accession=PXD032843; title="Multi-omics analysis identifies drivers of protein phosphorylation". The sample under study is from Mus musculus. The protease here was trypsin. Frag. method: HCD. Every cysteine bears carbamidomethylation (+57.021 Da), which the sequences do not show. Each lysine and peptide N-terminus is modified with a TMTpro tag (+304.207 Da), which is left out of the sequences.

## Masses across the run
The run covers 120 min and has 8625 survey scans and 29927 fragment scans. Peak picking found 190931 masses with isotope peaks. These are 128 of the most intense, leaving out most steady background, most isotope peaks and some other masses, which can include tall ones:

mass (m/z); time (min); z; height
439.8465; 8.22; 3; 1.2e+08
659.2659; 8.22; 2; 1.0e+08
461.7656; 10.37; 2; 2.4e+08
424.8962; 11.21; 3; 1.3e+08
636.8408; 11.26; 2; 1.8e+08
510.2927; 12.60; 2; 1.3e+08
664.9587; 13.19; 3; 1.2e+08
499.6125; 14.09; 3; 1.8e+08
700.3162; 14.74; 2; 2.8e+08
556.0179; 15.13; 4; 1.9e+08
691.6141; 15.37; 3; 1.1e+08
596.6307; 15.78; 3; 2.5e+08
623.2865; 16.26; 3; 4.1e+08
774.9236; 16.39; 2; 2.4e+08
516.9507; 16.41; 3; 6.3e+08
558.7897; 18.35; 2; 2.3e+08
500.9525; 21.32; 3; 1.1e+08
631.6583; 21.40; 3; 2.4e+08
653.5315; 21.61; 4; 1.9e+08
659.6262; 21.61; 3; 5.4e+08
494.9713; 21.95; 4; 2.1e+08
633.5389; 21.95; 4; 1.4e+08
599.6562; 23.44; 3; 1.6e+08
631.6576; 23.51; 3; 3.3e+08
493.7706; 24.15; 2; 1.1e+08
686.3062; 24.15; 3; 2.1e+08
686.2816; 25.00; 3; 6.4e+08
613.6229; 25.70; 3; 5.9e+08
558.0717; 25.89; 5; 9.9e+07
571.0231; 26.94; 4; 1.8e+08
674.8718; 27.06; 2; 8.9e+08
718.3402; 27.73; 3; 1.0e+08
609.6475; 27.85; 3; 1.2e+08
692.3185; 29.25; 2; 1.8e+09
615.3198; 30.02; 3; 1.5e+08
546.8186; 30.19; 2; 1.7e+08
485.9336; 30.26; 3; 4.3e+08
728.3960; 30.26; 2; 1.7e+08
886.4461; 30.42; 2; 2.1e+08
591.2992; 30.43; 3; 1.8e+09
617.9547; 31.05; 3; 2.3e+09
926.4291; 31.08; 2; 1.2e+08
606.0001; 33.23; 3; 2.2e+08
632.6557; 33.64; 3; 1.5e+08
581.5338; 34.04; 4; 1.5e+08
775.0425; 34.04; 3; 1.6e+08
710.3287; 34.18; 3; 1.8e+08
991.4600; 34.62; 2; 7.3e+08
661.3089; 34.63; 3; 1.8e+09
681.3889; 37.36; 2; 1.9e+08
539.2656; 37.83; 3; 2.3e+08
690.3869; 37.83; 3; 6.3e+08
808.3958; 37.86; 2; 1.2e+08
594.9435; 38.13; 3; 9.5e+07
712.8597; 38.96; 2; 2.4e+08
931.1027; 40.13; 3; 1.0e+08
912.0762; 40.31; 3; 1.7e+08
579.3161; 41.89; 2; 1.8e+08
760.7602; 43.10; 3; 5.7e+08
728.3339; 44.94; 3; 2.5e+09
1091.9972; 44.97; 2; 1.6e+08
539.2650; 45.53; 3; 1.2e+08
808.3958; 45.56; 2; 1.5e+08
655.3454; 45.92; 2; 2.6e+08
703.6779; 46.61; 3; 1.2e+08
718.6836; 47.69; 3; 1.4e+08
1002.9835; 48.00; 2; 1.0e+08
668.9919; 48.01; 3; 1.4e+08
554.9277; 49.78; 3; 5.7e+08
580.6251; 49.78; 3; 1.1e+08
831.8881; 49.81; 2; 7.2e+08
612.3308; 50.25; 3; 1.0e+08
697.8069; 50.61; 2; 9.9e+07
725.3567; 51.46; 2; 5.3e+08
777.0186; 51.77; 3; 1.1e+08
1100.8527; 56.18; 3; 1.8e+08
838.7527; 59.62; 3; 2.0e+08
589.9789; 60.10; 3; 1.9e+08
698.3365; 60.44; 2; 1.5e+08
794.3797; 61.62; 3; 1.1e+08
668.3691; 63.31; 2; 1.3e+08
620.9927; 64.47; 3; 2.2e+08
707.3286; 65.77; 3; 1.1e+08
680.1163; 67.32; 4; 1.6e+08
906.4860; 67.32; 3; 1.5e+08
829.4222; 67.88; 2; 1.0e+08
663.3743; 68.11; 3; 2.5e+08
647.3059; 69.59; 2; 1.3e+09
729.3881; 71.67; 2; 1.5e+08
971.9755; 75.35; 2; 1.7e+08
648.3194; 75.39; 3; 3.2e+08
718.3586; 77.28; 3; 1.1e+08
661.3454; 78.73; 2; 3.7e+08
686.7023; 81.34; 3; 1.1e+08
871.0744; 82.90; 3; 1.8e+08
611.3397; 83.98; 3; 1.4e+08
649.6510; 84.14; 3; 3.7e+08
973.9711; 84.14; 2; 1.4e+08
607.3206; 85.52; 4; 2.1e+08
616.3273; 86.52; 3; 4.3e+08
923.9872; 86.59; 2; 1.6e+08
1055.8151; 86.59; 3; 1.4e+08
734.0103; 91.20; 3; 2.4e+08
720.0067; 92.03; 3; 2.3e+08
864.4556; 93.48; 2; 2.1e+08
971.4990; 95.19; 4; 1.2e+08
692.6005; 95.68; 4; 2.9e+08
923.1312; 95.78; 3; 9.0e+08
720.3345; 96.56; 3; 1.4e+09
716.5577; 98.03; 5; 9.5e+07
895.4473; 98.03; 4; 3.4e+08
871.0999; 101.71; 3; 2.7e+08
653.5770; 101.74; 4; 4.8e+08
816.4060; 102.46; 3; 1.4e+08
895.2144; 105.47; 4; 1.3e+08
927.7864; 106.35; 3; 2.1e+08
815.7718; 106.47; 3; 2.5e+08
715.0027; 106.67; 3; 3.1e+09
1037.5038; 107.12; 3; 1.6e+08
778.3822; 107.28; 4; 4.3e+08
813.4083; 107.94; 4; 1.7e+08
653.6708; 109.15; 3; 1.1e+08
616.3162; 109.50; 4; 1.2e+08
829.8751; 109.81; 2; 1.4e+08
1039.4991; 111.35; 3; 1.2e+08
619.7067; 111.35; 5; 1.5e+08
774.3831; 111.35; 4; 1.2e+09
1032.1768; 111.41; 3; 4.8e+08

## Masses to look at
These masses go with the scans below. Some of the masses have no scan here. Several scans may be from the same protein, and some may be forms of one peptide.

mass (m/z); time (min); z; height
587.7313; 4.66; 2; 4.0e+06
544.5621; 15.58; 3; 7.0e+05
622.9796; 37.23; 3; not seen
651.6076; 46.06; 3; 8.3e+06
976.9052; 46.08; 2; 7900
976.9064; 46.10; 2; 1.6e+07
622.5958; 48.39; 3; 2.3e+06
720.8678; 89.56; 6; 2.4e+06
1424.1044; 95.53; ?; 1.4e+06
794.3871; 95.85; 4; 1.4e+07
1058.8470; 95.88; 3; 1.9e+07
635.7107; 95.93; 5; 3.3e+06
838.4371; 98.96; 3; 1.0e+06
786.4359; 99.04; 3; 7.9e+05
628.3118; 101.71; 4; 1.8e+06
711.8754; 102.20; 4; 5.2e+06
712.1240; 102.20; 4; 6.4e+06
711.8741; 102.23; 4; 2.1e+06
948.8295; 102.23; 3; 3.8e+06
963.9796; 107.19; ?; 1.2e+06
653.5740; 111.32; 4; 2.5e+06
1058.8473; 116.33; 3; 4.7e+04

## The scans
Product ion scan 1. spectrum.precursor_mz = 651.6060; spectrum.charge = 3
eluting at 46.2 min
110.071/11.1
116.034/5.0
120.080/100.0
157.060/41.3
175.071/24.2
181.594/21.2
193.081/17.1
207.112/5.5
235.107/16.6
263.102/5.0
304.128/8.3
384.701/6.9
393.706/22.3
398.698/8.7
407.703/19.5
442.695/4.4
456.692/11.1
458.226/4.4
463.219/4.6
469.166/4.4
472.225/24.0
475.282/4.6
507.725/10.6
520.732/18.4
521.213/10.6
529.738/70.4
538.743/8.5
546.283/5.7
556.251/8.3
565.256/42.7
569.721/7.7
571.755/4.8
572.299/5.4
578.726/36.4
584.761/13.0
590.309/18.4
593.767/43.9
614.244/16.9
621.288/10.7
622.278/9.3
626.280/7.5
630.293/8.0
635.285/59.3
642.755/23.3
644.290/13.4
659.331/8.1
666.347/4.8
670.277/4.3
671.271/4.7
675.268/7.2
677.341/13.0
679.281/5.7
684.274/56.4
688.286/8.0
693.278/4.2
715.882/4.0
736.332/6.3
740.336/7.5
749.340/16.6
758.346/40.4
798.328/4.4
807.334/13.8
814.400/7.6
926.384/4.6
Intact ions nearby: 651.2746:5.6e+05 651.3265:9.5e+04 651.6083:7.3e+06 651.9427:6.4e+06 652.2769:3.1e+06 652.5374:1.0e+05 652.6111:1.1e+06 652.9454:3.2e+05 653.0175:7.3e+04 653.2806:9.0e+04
Suggested sequence: T[+79.9663]SDSHEDAGTLDFSS
Confidence: highly likely, 85%
Could also be: TS[+79.9663]DSHEDAGTLDFSS, less likely, 15%
These differ only in where the modification sits.
Interpreted peaks for the leading candidate: immonium F = 120.080, b7-H3PO4^2 = 529.738, b10-H2O^2 = 684.274, b9-H3PO4^2 = 593.767, b8-H3PO4^2 = 565.256, b12-H3PO4^2 = 758.346, b7^2 = 578.726, y2-H2O = 175.071, b6-H3PO4^2 = 472.225, b9^2 = 642.755, b5-H3PO4^2 = 407.703, b3-H3PO4 = 590.309, y2 = 193.081, b8^2 = 614.244, FS internal = 235.107, b12^2 = 807.334, b10-H3PO4^2 = 644.290, b4-H3PO4 = 677.341, b5^2 = 456.692, immonium H = 110.071, b6^2 = 521.213, b3 = 688.286, b7-H2O^2 = 569.721, b5-H3PO4 = 814.400, FS-CO internal = 207.112, DF internal = 263.102, LDFS internal = 463.219, b2-H3PO4 = 475.282, b12-H2O^2 = 798.328, DSHE internal = 469.166, b3-H2O = 670.277, b10^2 = 693.278

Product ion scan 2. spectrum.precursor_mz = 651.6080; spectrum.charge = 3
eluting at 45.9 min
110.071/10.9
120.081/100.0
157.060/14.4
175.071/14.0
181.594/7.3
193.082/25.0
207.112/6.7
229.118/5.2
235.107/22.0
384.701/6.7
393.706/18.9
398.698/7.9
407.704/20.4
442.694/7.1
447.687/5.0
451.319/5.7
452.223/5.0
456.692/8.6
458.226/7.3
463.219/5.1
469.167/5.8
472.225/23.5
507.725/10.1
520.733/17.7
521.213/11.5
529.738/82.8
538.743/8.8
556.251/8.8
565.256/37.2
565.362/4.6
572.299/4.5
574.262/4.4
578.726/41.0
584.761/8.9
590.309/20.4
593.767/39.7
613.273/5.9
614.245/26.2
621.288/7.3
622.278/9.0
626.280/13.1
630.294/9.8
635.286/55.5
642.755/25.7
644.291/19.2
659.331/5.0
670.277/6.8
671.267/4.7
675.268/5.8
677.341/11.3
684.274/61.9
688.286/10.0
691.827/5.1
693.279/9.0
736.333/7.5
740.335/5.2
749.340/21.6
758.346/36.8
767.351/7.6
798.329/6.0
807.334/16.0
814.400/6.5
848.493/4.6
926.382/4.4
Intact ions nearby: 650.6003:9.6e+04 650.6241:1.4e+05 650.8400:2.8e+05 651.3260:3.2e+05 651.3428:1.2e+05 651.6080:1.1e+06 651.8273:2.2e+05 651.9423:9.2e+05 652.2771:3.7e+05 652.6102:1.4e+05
Same precursor as scan 1 and at about the same time. Recurring here: that scan's b5^2, b6^2, b7^2, b8^2, b9^2, b10^2, b12^2 and y2.
Suggested sequence: T[+79.9663]SDSHEDAGTLDFSS
Confidence: more likely than not, 80%
Could also be: TS[+79.9663]DSHEDAGTLDFSS, less likely, 15%
These differ only in where the modification sits.
Interpreted peaks for the leading candidate: immonium F = 120.081, b7-H3PO4^2 = 529.738, b10-H2O^2 = 684.274, b7^2 = 578.726, b9-H3PO4^2 = 593.767, b8-H3PO4^2 = 565.256, b12-H3PO4^2 = 758.346, b8^2 = 614.245, b9^2 = 642.755, y2 = 193.082, b6-H3PO4^2 = 472.225, FS internal = 235.107, b3-H3PO4 = 590.309, b5-H3PO4^2 = 407.704, b10-H3PO4^2 = 644.291, b12^2 = 807.334, y2-H2O = 175.071, b6^2 = 521.213, b4-H3PO4 = 677.341, immonium H = 110.071, b3 = 688.286, b10^2 = 693.279, b5^2 = 456.692, b3-H2O = 670.277, FS-CO internal = 207.112, b5-H3PO4 = 814.400, b12-H2O^2 = 798.329, DSHE internal = 469.167, LD internal = 229.118, LDFS internal = 463.219, b5-H2O^2 = 447.687

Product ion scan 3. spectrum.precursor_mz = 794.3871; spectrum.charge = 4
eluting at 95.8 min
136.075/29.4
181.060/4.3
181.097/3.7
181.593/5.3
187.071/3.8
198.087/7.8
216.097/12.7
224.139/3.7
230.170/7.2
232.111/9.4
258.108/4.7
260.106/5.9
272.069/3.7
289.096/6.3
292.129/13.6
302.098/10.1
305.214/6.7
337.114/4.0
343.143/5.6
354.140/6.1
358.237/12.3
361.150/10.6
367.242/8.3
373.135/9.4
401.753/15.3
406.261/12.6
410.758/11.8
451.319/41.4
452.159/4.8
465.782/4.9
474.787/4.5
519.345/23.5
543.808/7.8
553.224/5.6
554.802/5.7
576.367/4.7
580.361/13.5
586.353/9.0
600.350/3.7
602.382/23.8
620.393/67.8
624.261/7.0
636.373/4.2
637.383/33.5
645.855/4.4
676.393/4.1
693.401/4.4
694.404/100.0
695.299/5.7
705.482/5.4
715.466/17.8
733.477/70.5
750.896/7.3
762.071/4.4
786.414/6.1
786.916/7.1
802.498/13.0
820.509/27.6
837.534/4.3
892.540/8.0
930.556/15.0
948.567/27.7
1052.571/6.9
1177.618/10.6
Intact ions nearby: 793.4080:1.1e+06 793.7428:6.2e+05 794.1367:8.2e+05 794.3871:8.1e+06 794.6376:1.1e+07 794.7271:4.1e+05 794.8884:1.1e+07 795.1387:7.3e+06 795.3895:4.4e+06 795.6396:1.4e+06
Suggested sequence: TLTISQCS[+79.9663]LADDAAYQCVVGGEK
Confidence: almost certain, 98%
Interpreted peaks: y4 = 694.404, b4 = 733.477, b3 = 620.393, y1 = 451.319, y3 = 637.383, immonium Y = 136.075, b6 = 948.567, b5 = 820.509, b3-H2O = 602.382, b2 = 519.345, b4-H2O = 715.466, b6-H2O = 930.556, YQ internal = 292.129, y2 = 580.361, b5-H2O = 802.498, SQ internal = 216.097, b1 = 406.261, b8-H3PO4 = 1177.618, ADD internal = 302.098, ADDA internal = 373.135, CV-CO internal = 232.111, y6 = 892.540, SQ-H2O internal = 198.087, y7 = 1052.571, cleaved tag = 305.214, QC internal = 289.096, CV internal = 260.106, a4 = 705.482, YQC internal = 452.159, DAA internal = 258.108, y4-H2O = 676.393, AD internal = 187.071

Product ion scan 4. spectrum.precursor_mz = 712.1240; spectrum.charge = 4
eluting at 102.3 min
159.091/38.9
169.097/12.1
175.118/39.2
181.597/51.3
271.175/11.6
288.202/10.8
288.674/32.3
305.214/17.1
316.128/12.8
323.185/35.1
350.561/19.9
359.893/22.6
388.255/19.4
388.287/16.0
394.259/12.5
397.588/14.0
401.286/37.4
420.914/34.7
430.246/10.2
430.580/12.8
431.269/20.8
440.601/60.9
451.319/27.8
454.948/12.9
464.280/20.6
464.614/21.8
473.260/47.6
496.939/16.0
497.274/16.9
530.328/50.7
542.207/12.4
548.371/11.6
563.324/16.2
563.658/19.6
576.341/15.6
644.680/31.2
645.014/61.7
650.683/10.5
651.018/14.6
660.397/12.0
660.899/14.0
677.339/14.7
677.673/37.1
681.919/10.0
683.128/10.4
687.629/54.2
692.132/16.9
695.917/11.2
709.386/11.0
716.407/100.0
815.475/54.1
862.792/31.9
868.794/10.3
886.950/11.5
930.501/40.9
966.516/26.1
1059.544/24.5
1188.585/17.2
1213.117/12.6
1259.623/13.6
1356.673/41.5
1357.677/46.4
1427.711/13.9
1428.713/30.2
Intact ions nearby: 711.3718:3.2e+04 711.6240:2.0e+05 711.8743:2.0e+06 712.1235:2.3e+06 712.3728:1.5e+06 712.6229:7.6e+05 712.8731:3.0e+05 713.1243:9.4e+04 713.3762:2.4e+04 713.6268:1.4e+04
Suggested sequence: RDS[+79.9663]KLEAPAEEDVWEILR via the M+1 peak
Confidence: almost certain, 99%
Interpreted peaks: y5 = 716.407, y6 = 815.475, y4 = 530.328, b6^3 = 473.260, y11+i = 1357.677, y11 = 1356.673, y7 = 930.501, y1 = 175.118, immonium W = 159.091, y3 = 401.286, b12^3+i = 677.673, b3-H3PO4^2 = 323.185, b2^2 = 288.674, y12+i = 1428.713, b12-H3PO4^2 = 966.516, y8 = 1059.544, y9 = 1188.585, cleaved tag = 305.214, b7^3+i = 497.274, b7^3 = 496.939, b2 = 576.341, b12^3 = 677.339, b6-H3PO4^2+i = 660.899, y12 = 1427.711, y10 = 1259.623, WE internal = 316.128, b5^3+i = 430.580, PAEED internal = 542.207, AP internal = 169.097, b6-H3PO4^2 = 660.397, y2-NH3 = 271.175, b7-H3PO4^2 = 695.917, b6^2 = 709.386, y2 = 288.202, b5^3 = 430.246

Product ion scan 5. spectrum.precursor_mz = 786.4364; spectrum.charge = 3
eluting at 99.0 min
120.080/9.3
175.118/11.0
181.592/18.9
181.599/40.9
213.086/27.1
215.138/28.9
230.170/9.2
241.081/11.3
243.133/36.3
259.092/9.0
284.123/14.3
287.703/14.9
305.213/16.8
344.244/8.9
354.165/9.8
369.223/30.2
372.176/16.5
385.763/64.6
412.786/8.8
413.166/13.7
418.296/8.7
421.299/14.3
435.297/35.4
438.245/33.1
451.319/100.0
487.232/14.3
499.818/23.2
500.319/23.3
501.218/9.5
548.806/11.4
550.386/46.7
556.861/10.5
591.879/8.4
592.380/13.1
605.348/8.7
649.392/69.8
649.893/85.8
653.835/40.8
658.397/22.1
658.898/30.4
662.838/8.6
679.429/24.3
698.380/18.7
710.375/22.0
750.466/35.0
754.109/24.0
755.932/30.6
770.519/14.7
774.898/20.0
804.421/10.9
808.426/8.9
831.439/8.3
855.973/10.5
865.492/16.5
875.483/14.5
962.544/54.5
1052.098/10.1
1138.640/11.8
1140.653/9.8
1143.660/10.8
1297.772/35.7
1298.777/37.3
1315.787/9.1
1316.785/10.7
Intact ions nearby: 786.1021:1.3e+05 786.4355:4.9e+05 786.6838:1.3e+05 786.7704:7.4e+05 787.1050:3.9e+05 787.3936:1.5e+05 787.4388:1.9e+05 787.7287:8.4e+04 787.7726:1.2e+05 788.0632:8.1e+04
Suggested sequence: IRLT[+79.9663]VELADPDAEVK
Confidence: almost certain, 99%
Interpreted peaks: y1 = 451.319, b9-H3PO4^2+i = 649.893, b9-H3PO4^2 = 649.392, b4-H3PO4^2 = 385.763, y6 = 962.544, y2 = 550.386, b9-H3PO4+i = 1298.777, EL internal = 243.133, b9-H3PO4 = 1297.772, b5-H3PO4^2 = 435.297, y4 = 750.466, EL-CO internal = 215.138, DP internal = 213.086, y3 = 679.429, b6-H3PO4^2+i = 500.319, b6-H3PO4^2 = 499.818, b9^2 = 698.380, cleaved tag = 305.213, y5 = 865.492, b2^2 = 287.703, b4-H3PO4 = 770.519, ADP internal = 284.123, PDAE internal = 413.166, b6^2 = 548.806, b11^2 = 804.421, b3^2 = 344.244, b1 = 418.296, b7^2 = 605.348, b8-H3PO4^2 = 591.879

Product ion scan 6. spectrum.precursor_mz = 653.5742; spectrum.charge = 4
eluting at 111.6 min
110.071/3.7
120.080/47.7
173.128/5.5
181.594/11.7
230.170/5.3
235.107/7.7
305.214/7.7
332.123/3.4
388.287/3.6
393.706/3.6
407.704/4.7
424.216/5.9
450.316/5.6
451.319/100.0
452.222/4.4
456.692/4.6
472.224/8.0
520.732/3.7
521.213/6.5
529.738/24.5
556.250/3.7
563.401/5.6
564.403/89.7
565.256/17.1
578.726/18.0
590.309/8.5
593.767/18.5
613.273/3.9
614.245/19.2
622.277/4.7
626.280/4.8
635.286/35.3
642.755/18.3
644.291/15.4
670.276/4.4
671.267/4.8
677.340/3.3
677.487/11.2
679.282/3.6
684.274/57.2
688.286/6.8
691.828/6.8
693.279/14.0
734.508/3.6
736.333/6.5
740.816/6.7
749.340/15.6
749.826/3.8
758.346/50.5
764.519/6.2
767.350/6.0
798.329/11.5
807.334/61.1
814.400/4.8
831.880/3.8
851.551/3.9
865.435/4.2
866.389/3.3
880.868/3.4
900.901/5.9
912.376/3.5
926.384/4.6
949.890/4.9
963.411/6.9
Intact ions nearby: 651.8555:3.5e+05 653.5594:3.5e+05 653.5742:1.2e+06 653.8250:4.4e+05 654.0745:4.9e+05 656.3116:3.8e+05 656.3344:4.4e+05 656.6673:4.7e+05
Against scan 1, the neutral mass is about 658.47 Da heavier. The peaks in common include scan 1's b3, b5^2, b6^2, b7^2, b8^2, b9^2, b10^2 and b12^2. Shifted by that mass: scan 1's y2 to 851.551 (y5 here).
Suggested sequence: T[+79.9663]SDSHEDAGTLDFSSLLK
Confidence: highly likely, 85%
Could also be: TS[+79.9663]DSHEDAGTLDFSSLLK, less likely, 15%
These differ only in where the modification sits.
Interpreted peaks for the leading candidate: y1 = 451.319, y2 = 564.403, b12^2 = 807.334, b10-H2O^2 = 684.274, b12-H3PO4^2 = 758.346, immonium F = 120.080, b7-H3PO4^2 = 529.738, b8^2 = 614.245, b9-H3PO4^2 = 593.767, b9^2 = 642.755, b7^2 = 578.726, b8-H3PO4^2 = 565.256, b10-H3PO4^2 = 644.291, b10^2 = 693.279, b12-H2O^2 = 798.329, y3 = 677.487, b3-H3PO4 = 590.309, b6-H3PO4^2 = 472.224, FS internal = 235.107, cleaved tag = 305.214, b3 = 688.286, b11-H2O^2 = 740.816, b6^2 = 521.213, y4 = 764.519, b5-H3PO4 = 814.400, b5-H3PO4^2 = 407.704, b5^2 = 456.692, b3-H2O = 670.276, y5 = 851.551, b11^2 = 749.826, b13-H3PO4^2 = 831.880, immonium H = 110.071, b5 = 912.376, b13^2 = 880.868, b4-H3PO4 = 677.340

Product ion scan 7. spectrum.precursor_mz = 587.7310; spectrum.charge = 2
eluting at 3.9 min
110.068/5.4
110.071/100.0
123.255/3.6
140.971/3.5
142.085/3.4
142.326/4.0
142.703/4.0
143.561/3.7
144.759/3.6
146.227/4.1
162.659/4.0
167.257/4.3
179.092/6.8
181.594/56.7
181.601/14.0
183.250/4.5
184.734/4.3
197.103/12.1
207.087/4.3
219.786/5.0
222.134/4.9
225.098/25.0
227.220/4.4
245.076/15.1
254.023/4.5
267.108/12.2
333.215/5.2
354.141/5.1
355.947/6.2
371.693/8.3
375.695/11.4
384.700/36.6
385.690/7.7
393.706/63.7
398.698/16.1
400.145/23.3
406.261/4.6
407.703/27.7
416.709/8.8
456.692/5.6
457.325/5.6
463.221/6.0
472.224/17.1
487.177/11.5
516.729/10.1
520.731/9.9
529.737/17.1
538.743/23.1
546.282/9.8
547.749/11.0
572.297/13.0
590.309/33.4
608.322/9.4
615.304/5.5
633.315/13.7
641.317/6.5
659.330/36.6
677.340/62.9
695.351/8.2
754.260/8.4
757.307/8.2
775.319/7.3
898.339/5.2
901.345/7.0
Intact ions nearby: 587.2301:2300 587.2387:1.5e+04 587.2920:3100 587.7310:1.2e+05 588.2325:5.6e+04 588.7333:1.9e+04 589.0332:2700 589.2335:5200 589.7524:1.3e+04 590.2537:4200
Suggested sequence: TS[+79.9663]DSHED
Confidence: more likely than not, 75%
Could also be: TSDS[+79.9663]HED, less likely, 20%
These differ only in where the modification sits.
Interpreted peaks for the leading candidate: immonium H = 110.071, b4-H3PO4 = 677.340, b3-H3PO4 = 590.309, b5-H3PO4^2 = 407.703, y3 = 400.145, precursor-H3PO4^2 = 538.743, b6-H3PO4^2 = 472.224, y2-H2O = 245.076, y4 = 487.177, b4-H2O = 757.307, b4 = 775.319, b5^2 = 456.692, SHE internal = 354.141, b1 = 406.261

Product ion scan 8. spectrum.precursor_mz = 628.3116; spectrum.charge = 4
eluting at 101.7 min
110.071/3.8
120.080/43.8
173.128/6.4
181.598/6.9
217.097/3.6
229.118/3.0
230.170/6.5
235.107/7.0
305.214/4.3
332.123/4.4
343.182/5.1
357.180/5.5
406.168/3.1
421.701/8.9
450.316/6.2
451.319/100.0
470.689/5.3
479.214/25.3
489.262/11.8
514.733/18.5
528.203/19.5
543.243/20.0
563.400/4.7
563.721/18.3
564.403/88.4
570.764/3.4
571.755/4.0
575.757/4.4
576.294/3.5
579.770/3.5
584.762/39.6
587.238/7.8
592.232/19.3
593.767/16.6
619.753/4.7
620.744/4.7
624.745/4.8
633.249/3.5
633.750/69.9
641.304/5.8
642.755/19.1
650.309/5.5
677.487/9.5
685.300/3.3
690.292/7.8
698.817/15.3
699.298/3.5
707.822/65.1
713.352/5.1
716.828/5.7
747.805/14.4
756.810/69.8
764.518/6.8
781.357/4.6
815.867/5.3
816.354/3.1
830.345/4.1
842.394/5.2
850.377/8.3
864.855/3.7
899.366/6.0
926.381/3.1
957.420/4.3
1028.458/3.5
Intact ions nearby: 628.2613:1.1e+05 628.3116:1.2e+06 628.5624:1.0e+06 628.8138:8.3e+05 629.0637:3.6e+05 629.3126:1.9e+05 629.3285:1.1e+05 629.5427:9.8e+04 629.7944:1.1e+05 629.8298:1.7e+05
Relative to scan 6, the neutral mass is about 101.05 Da lighter. Shared peaks include that scan's y1, y2, y3 and y4. Shifted by that mass, divided by the ion's charge: that scan's b3 to 587.238 (b2 here), b5^2 to 406.168 (b4^2 here), b6^2 to 470.689 (b5^2 here), b7^2 to 528.203 (b6^2 here), b8^2 to 563.721 (b7^2 here).
Suggested sequence: S[+79.9663]DSHEDAGTLDFSSLLK
Confidence: highly likely, 95%
Interpreted peaks: y1 = 451.319, y2 = 564.403, b9-H2O^2 = 633.750, b11^2 = 756.810, b11-H3PO4^2 = 707.822, immonium F = 120.080, b6-H3PO4^2 = 479.214, b8-H3PO4^2 = 543.243, b6^2 = 528.203, b8^2 = 592.232, b9^2 = 642.755, b7-H3PO4^2 = 514.733, b7^2 = 563.721, b9-H3PO4^2 = 593.767, b11-H2O^2 = 747.805, b2-H3PO4 = 489.262, y3 = 677.487, b5-H3PO4^2 = 421.701, b10-H2O^2 = 690.292, b2 = 587.238, FS internal = 235.107, y4 = 764.518, b10-H3PO4^2 = 650.309, b4-H3PO4^2 = 357.180, b5^2 = 470.689, b5-H3PO4 = 842.394, b4-H3PO4 = 713.352, b12-H3PO4^2 = 781.357, cleaved tag = 305.214, b6-H3PO4 = 957.420, b12^2 = 830.345, immonium H = 110.071, b13-H2O^2 = 864.855, FS-H2O internal = 217.097, b10^2 = 699.298, b3-H3PO4 = 576.294, b7-H3PO4 = 1028.458, b4^2 = 406.168, LD internal = 229.118

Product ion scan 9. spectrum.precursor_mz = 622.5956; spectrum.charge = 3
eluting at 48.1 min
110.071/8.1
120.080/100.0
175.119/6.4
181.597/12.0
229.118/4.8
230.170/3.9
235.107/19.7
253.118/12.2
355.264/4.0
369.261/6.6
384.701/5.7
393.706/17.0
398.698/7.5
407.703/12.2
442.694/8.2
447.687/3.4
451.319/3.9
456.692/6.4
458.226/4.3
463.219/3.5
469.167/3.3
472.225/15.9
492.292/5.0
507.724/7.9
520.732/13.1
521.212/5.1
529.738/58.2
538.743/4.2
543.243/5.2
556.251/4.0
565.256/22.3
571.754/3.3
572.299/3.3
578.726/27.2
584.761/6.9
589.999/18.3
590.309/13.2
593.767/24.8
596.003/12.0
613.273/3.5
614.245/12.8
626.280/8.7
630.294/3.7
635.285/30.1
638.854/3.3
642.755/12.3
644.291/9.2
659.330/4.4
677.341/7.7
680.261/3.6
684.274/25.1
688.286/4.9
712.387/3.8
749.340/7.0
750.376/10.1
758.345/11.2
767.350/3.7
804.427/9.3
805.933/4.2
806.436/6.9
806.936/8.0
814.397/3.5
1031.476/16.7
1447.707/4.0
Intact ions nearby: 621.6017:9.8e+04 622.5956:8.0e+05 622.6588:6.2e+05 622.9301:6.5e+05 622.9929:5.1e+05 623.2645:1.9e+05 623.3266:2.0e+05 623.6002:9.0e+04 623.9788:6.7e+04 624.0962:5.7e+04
Compared with scan 1, this peptide measures about 87.03 Da lighter. Shared peaks include that scan's b3, b5^2, b6^2, b7^2, b8^2 and b9^2.
Suggested sequence: T[+79.9663]SDSHEDAGTLDFS
Confidence: more likely than not, 65%
Could also be: TS[+79.9663]DSHEDAGTLDFS, less likely, 30%
These differ only in where the modification sits.
Interpreted peaks for the leading candidate: immonium F = 120.080, b7-H3PO4^2 = 529.738, b7^2 = 578.726, b10-H2O^2 = 684.274, b9-H3PO4^2 = 593.767, b8-H3PO4^2 = 565.256, y2-H2O = 235.107, b6-H3PO4^2 = 472.225, b3-H3PO4 = 590.309, b8^2 = 614.245, b9^2 = 642.755, b5-H3PO4^2 = 407.703, y2 = 253.118, b12-H3PO4^2 = 758.345, b10-H3PO4^2 = 644.291, immonium H = 110.071, b4-H3PO4 = 677.341, b5^2 = 456.692, b6^2 = 521.212, b3 = 688.286, LD internal = 229.118, y4-H2O = 463.219, b5-H3PO4 = 814.397, b5-H2O^2 = 447.687, DSHE internal = 469.167

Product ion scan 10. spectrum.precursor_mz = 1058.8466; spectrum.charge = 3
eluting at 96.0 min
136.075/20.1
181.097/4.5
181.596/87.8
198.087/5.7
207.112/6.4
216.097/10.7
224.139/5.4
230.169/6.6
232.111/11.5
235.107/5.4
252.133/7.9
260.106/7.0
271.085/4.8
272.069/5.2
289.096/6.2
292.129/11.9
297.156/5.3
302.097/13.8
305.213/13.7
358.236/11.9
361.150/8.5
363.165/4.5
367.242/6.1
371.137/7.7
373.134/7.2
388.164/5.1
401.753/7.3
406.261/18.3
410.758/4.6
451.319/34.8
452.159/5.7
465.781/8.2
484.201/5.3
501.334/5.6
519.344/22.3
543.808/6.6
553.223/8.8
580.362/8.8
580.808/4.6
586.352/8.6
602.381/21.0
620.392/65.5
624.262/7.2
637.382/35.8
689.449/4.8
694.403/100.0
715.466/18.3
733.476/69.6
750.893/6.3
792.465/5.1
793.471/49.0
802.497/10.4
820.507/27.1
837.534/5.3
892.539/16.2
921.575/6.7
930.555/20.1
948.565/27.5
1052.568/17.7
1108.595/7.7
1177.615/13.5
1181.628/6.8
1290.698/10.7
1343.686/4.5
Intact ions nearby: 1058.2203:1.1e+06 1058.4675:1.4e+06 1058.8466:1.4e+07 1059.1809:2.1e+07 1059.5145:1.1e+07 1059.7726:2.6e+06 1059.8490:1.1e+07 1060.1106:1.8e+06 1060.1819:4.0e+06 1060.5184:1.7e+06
The same neutral mass as scan 3, at another charge and at about the same time. Recurring here: that scan's b5, b6, y1, y2, y3, y4, y6 and y7.
Suggested sequence: TLTISQCS[+79.9663]LADDAAYQCVVGGEK
Confidence: almost certain, 99%
Interpreted peaks: y4 = 694.403, b4 = 733.476, b3 = 620.392, y5 = 793.471, y3 = 637.382, y1 = 451.319, b6 = 948.565, b5 = 820.507, b2 = 519.344, b3-H2O = 602.381, immonium Y = 136.075, b6-H2O = 930.555, b4-H2O = 715.466, b1 = 406.261, y7 = 1052.568, y6 = 892.539, ADD internal = 302.097, cleaved tag = 305.213, b8-H3PO4 = 1177.615, YQ internal = 292.129, CV-CO internal = 232.111, b9-H3PO4 = 1290.698, SQ internal = 216.097, b5-H2O = 802.497, y2 = 580.362, b7 = 1108.595, ADDA internal = 373.134, CV internal = 260.106, AY-CO internal = 207.112, QC internal = 289.096, YQC internal = 452.159, SQ-H2O internal = 198.087, b2-H2O = 501.334, AY internal = 235.107, QCV internal = 388.164, y9 = 1343.686, AYQ internal = 363.165

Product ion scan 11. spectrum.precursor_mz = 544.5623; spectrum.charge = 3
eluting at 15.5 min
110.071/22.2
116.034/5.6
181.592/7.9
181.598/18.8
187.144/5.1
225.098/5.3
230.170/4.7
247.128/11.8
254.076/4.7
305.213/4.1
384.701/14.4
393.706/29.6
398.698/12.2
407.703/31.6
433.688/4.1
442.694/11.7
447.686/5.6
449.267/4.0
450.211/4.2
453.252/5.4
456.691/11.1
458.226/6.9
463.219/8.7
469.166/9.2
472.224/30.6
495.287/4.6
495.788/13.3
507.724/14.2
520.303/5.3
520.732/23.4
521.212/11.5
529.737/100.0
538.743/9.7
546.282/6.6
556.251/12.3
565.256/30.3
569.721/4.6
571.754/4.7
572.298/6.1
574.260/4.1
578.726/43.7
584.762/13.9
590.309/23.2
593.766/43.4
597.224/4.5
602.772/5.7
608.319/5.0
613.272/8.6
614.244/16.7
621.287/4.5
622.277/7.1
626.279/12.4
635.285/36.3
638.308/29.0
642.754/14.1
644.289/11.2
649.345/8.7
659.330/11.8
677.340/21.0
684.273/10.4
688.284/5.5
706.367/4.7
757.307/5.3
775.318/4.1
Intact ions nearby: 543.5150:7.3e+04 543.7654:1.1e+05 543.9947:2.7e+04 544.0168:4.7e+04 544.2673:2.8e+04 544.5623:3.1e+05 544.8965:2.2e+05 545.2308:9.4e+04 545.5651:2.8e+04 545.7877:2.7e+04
Against scan 1, the neutral mass is about 321.13 Da lighter. The peaks in common include scan 1's b3, b5^2, b6^2, b7^2, b8^2 and b9^2.
Suggested sequence: TS[+79.9663]DSHEDAGTLD
Confidence: about even, 55%
Could also be: T[+79.9663]SDSHEDAGTLD, about even, 40%
These differ only in where the modification sits.
Interpreted peaks for the leading candidate: b7-H3PO4^2 = 529.737, b7^2 = 578.726, b9-H3PO4^2 = 593.766, b5-H3PO4^2 = 407.703, b6-H3PO4^2 = 472.224, b8-H3PO4^2 = 565.256, b3-H3PO4 = 590.309, immonium H = 110.071, b4-H3PO4 = 677.340, b8^2 = 614.244, b9^2 = 642.754, y2 = 247.128, b6^2 = 521.212, b10-H3PO4^2 = 644.289, b5^2 = 456.691, b10-H2O^2 = 684.273, DSHE internal = 469.166, y5-H2O = 458.226, b5-H2O^2 = 447.686, y1-H2O = 116.034, b3 = 688.284, SH internal = 225.098, b4-H2O = 757.307, b7-H2O^2 = 569.721, cleaved tag = 305.213, b4 = 775.318

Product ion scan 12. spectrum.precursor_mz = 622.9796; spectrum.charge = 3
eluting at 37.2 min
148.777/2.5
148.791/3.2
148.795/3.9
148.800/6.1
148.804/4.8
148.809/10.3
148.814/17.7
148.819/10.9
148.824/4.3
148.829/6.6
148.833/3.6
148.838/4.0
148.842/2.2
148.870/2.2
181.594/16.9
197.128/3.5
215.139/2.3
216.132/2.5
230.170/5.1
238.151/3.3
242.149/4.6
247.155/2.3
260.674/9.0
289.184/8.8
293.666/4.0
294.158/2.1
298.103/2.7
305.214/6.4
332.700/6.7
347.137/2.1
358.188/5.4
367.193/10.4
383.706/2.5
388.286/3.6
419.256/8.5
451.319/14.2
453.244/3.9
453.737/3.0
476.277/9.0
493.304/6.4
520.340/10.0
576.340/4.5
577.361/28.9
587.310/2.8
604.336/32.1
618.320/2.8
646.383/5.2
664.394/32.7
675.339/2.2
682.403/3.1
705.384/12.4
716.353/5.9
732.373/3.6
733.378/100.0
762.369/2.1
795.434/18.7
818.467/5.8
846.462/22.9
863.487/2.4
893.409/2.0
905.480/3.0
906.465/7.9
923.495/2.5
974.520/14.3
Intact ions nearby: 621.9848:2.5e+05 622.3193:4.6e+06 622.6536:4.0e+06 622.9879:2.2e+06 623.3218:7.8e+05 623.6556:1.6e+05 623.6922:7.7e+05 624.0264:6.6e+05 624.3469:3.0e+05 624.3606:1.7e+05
Suggested sequence: NGQEIQMSGS[+79.9663]K
Confidence: almost certain, 99%
Interpreted peaks: b4 = 733.378, y4-H3PO4 = 664.394, b3 = 604.336, y3-H3PO4 = 577.361, b5 = 846.462, y5-H3PO4 = 795.434, b6 = 974.520, y1 = 451.319, a4 = 705.384, y2-H3PO4 = 520.340, b2 = 476.277, y2-H3PO4^2 = 260.674, y3-H3PO4^2 = 289.184, b1 = 419.256, y4-H3PO4^2 = 332.700, cleaved tag = 305.214, b4-NH3 = 716.353, a5 = 818.467, IQ internal = 242.149, a3 = 576.340, b3-NH3 = 587.310, y2 = 618.320, y6-H3PO4 = 923.495, y3 = 675.339, QMS internal = 347.137, y4 = 762.369, y5 = 893.409

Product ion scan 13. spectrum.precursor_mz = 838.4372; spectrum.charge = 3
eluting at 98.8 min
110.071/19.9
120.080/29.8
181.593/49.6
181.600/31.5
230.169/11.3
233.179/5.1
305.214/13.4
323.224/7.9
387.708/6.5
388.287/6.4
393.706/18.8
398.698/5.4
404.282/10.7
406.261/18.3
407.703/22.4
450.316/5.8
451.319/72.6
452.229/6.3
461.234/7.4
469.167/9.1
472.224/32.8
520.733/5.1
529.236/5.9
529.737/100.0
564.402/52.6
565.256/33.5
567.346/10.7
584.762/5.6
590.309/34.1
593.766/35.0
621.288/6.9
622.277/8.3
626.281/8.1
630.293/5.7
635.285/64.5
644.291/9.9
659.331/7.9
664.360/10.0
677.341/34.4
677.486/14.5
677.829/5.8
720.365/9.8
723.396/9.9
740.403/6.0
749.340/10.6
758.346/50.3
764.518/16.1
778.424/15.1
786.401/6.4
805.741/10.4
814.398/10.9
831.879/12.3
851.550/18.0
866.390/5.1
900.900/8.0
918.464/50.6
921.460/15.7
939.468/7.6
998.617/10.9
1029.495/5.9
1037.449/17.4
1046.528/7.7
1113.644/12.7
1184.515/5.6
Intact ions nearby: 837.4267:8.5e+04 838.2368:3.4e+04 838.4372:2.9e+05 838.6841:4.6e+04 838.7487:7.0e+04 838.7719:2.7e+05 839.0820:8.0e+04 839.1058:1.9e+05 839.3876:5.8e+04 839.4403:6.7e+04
Compared with scan 6, the neutral mass is about 97.98 Da lighter. Shared peaks include that scan's y1, y2, y3, y4 and y5. Shifted by that mass, divided by the ion's charge: that scan's b3 to 590.309, b5 to 814.398, b5^2 to 407.703, b6^2 to 472.224, b7^2 to 529.737.
Suggested sequence: TS[-18.0106]DSHEDAGTLDFSSLLK
Confidence: more likely than not, 70%
Could also be: TSDS[-18.0106]HEDAGTLDFSSLLK, less likely, 10%; TSD[-18.0106]SHEDAGTLDFSSLLK, less likely, 5%
These differ only in where the modification sits.
Interpreted peaks for the leading candidate: b7^2 = 529.737, y1 = 451.319, b10-H2O^2 = 635.285, y2 = 564.402, b12^2 = 758.346, b9^2 = 593.766, b4 = 677.341, b3 = 590.309, b8^2 = 565.256, b6^2 = 472.224, immonium F = 120.080, b5^2 = 407.703, immonium H = 110.071, b1 = 406.261, y5 = 851.550, y4 = 764.518, y3 = 677.486, cleaved tag = 305.214, y7 = 1113.644, b13^2 = 831.879, b5 = 814.398, y6 = 998.617, b12-H2O^2 = 749.340, b10^2 = 644.291, DSHE internal = 469.167, b4-H2O = 659.331, a5 = 786.401, b9-H2O^2 = 584.762, b5-H2O^2 = 398.698, b7-H2O^2 = 520.733, b14-H2O^2 = 866.390

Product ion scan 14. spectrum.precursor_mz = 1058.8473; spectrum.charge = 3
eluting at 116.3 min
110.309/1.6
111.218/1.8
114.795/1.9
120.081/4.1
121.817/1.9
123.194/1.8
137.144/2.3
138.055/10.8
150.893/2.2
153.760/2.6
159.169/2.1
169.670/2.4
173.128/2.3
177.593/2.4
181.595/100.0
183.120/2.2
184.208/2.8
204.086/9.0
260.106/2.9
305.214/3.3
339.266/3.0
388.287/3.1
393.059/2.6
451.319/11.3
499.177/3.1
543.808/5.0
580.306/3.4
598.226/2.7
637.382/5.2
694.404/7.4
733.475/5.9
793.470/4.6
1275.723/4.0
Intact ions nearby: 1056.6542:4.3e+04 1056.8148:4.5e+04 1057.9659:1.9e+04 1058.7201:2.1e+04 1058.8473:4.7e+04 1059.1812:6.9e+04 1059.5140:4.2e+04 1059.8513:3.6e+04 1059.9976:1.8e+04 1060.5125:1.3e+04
Suggested sequence: TLTIS[+79.9663]QCSLADDAAYQCVVGGEK
Confidence: less likely, 25%
Could also be: TLTISQCS[+79.9663]LADDAAYQCVVGGEK, less likely, 20%; TLTISQCSLADDAAY[+79.9663]QCVVGGEK, less likely, 10%
These differ only in where the modification sits.
Interpreted peaks for the leading candidate: y1 = 451.319, y4 = 694.404, b4 = 733.475, y3 = 637.382, y5 = 793.470, cleaved tag = 305.214

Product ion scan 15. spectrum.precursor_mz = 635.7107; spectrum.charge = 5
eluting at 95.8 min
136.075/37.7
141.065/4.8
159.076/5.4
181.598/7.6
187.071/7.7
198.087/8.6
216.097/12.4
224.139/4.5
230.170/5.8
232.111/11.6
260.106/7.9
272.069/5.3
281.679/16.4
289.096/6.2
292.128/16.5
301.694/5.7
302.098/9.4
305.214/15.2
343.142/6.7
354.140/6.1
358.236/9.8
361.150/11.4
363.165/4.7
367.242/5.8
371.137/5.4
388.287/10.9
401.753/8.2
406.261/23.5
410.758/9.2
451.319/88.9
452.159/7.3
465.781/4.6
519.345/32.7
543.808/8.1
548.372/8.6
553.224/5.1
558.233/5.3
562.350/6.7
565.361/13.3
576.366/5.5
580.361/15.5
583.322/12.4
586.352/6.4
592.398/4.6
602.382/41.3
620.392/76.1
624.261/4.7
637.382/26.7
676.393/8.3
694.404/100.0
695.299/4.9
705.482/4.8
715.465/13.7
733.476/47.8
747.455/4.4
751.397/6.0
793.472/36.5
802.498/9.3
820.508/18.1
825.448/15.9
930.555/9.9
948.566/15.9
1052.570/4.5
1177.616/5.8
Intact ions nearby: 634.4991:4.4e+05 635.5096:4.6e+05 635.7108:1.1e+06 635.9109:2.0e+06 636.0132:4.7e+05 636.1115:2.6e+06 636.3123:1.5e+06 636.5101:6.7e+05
The same neutral mass as scan 10, in a different charge state and at about the same time. The peaks in common include that scan's b5, b6, y1, y2, y3, y4, y5 and y7.
Suggested sequence: TLTISQCS[+79.9663]LADDAAYQCVVGGEK
Confidence: highly likely, 95%
Interpreted peaks: y4 = 694.404, y1 = 451.319, b3 = 620.392, b4 = 733.476, b3-H2O = 602.382, immonium Y = 136.075, y5 = 793.472, b2 = 519.345, y3 = 637.382, b1 = 406.261, b5 = 820.508, YQ internal = 292.128, y2-H2O^2 = 281.679, b6 = 948.566, y2 = 580.361, cleaved tag = 305.214, b4-H2O = 715.465, SQ internal = 216.097, CV-CO internal = 232.111, b6-H2O = 930.555, ADD internal = 302.098, b5-H2O = 802.498, SQ-H2O internal = 198.087, y4-H2O = 676.393, CV internal = 260.106, AD internal = 187.071, YQC internal = 452.159, y2-H2O = 562.350, QC internal = 289.096, b8-H3PO4 = 1177.616, AD-CO internal = 159.076, a4 = 705.482, AYQ internal = 363.165, a3 = 592.398, y7 = 1052.570

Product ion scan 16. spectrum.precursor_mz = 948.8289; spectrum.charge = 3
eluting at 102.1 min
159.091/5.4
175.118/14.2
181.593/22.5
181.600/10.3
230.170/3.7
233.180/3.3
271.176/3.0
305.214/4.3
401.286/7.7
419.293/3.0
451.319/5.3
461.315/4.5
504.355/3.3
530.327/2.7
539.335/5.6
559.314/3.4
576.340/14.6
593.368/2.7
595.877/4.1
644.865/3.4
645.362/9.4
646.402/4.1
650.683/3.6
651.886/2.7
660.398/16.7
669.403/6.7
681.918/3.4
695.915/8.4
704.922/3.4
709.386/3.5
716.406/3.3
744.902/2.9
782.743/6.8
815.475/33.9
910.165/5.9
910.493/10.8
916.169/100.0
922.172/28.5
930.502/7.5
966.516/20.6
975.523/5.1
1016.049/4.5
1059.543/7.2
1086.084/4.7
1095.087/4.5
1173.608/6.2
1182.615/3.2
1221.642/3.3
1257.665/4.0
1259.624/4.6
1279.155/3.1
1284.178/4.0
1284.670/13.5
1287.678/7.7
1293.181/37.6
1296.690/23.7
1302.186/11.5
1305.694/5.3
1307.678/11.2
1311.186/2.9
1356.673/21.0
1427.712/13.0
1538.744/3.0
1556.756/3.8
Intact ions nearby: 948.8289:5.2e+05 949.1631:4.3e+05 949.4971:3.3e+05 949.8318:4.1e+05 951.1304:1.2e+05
Suggested sequence: RDS[+79.9663]KLEAPAEEDVWEILR
Confidence: almost certain, 99%
Interpreted peaks: precursor-H3PO4^3 = 916.169, y6 = 815.475, y11 = 1356.673, b12-H3PO4^2 = 966.516, b6-H3PO4^2 = 660.398, b2 = 576.340, y1 = 175.118, y12 = 1427.712, b3-H3PO4 = 645.362, b7-H3PO4^2 = 695.915, y3 = 401.286, y7 = 930.502, y8 = 1059.543, b15-H3PO4^2 = 1173.608, b4-H3PO4^2 = 539.335, immonium W = 159.091, y16-H3PO4^2 = 1086.084, y10 = 1259.624, b1 = 461.315, b13-H3PO4^2 = 1016.049, cleaved tag = 305.214, b5-H3PO4^2 = 595.877, y13 = 1556.756, b6^2 = 709.386, b2-NH3 = 559.314, b5^2 = 644.865, y5 = 716.406, y13-H2O = 1538.744, y2-NH3 = 271.176, b7^2 = 744.902, y4 = 530.327

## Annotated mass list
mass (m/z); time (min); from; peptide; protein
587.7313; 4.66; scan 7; TS[+79.9663]DSHED (site uncertain); Mybpc3
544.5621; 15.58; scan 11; TS[+79.9663]DSHEDAGTLD (site uncertain); Mybpc3
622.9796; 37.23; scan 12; NGQEIQMSGS[+79.9663]K; Mybpc3
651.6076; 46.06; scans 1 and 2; T[+79.9663]SDSHEDAGTLDFSS (site uncertain); Mybpc3
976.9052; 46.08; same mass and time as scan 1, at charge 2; T[+79.9663]SDSHEDAGTLDFSS (site uncertain); Mybpc3
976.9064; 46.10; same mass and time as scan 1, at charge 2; T[+79.9663]SDSHEDAGTLDFSS (site uncertain); Mybpc3
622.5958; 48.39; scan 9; T[+79.9663]SDSHEDAGTLDFS (site uncertain); Mybpc3
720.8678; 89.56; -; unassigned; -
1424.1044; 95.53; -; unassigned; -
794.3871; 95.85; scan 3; TLTISQCS[+79.9663]LADDAAYQCVVGGEK; Mybpc3
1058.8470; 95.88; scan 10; TLTISQCS[+79.9663]LADDAAYQCVVGGEK; Mybpc3
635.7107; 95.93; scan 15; TLTISQCS[+79.9663]LADDAAYQCVVGGEK; Mybpc3
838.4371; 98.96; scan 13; TS[-18.0106]DSHEDAGTLDFSSLLK (site uncertain); Mybpc3
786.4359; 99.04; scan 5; IRLT[+79.9663]VELADPDAEVK; Mybpc3
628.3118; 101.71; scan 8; S[+79.9663]DSHEDAGTLDFSSLLK; Mybpc3
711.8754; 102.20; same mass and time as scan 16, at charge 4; RDS[+79.9663]KLEAPAEEDVWEILR; Mybpc3
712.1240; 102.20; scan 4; RDS[+79.9663]KLEAPAEEDVWEILR via the M+1 peak; Mybpc3
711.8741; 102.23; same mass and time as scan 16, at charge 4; RDS[+79.9663]KLEAPAEEDVWEILR; Mybpc3
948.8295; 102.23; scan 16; RDS[+79.9663]KLEAPAEEDVWEILR; Mybpc3
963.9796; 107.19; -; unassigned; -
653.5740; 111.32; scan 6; T[+79.9663]SDSHEDAGTLDFSSLLK (site uncertain); Mybpc3
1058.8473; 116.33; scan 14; TLTIS[+79.9663]QCSLADDAAYQCVVGGEK (only a guess); Mybpc3, if the peptide is right

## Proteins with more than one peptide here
- Scans 1, 2, 3, 4, 5, 6, 7, 8, 9, 10, 11, 12, 13, 15 and 16: 10 peptides of Myosin-binding protein C, cardiac-type (Mybpc3, Q3UIK0). These scans cover residues 289-306, 313-330, 385-399, 403-413 and 424-446 of its 1278 residues. Scan 14 may belong here too.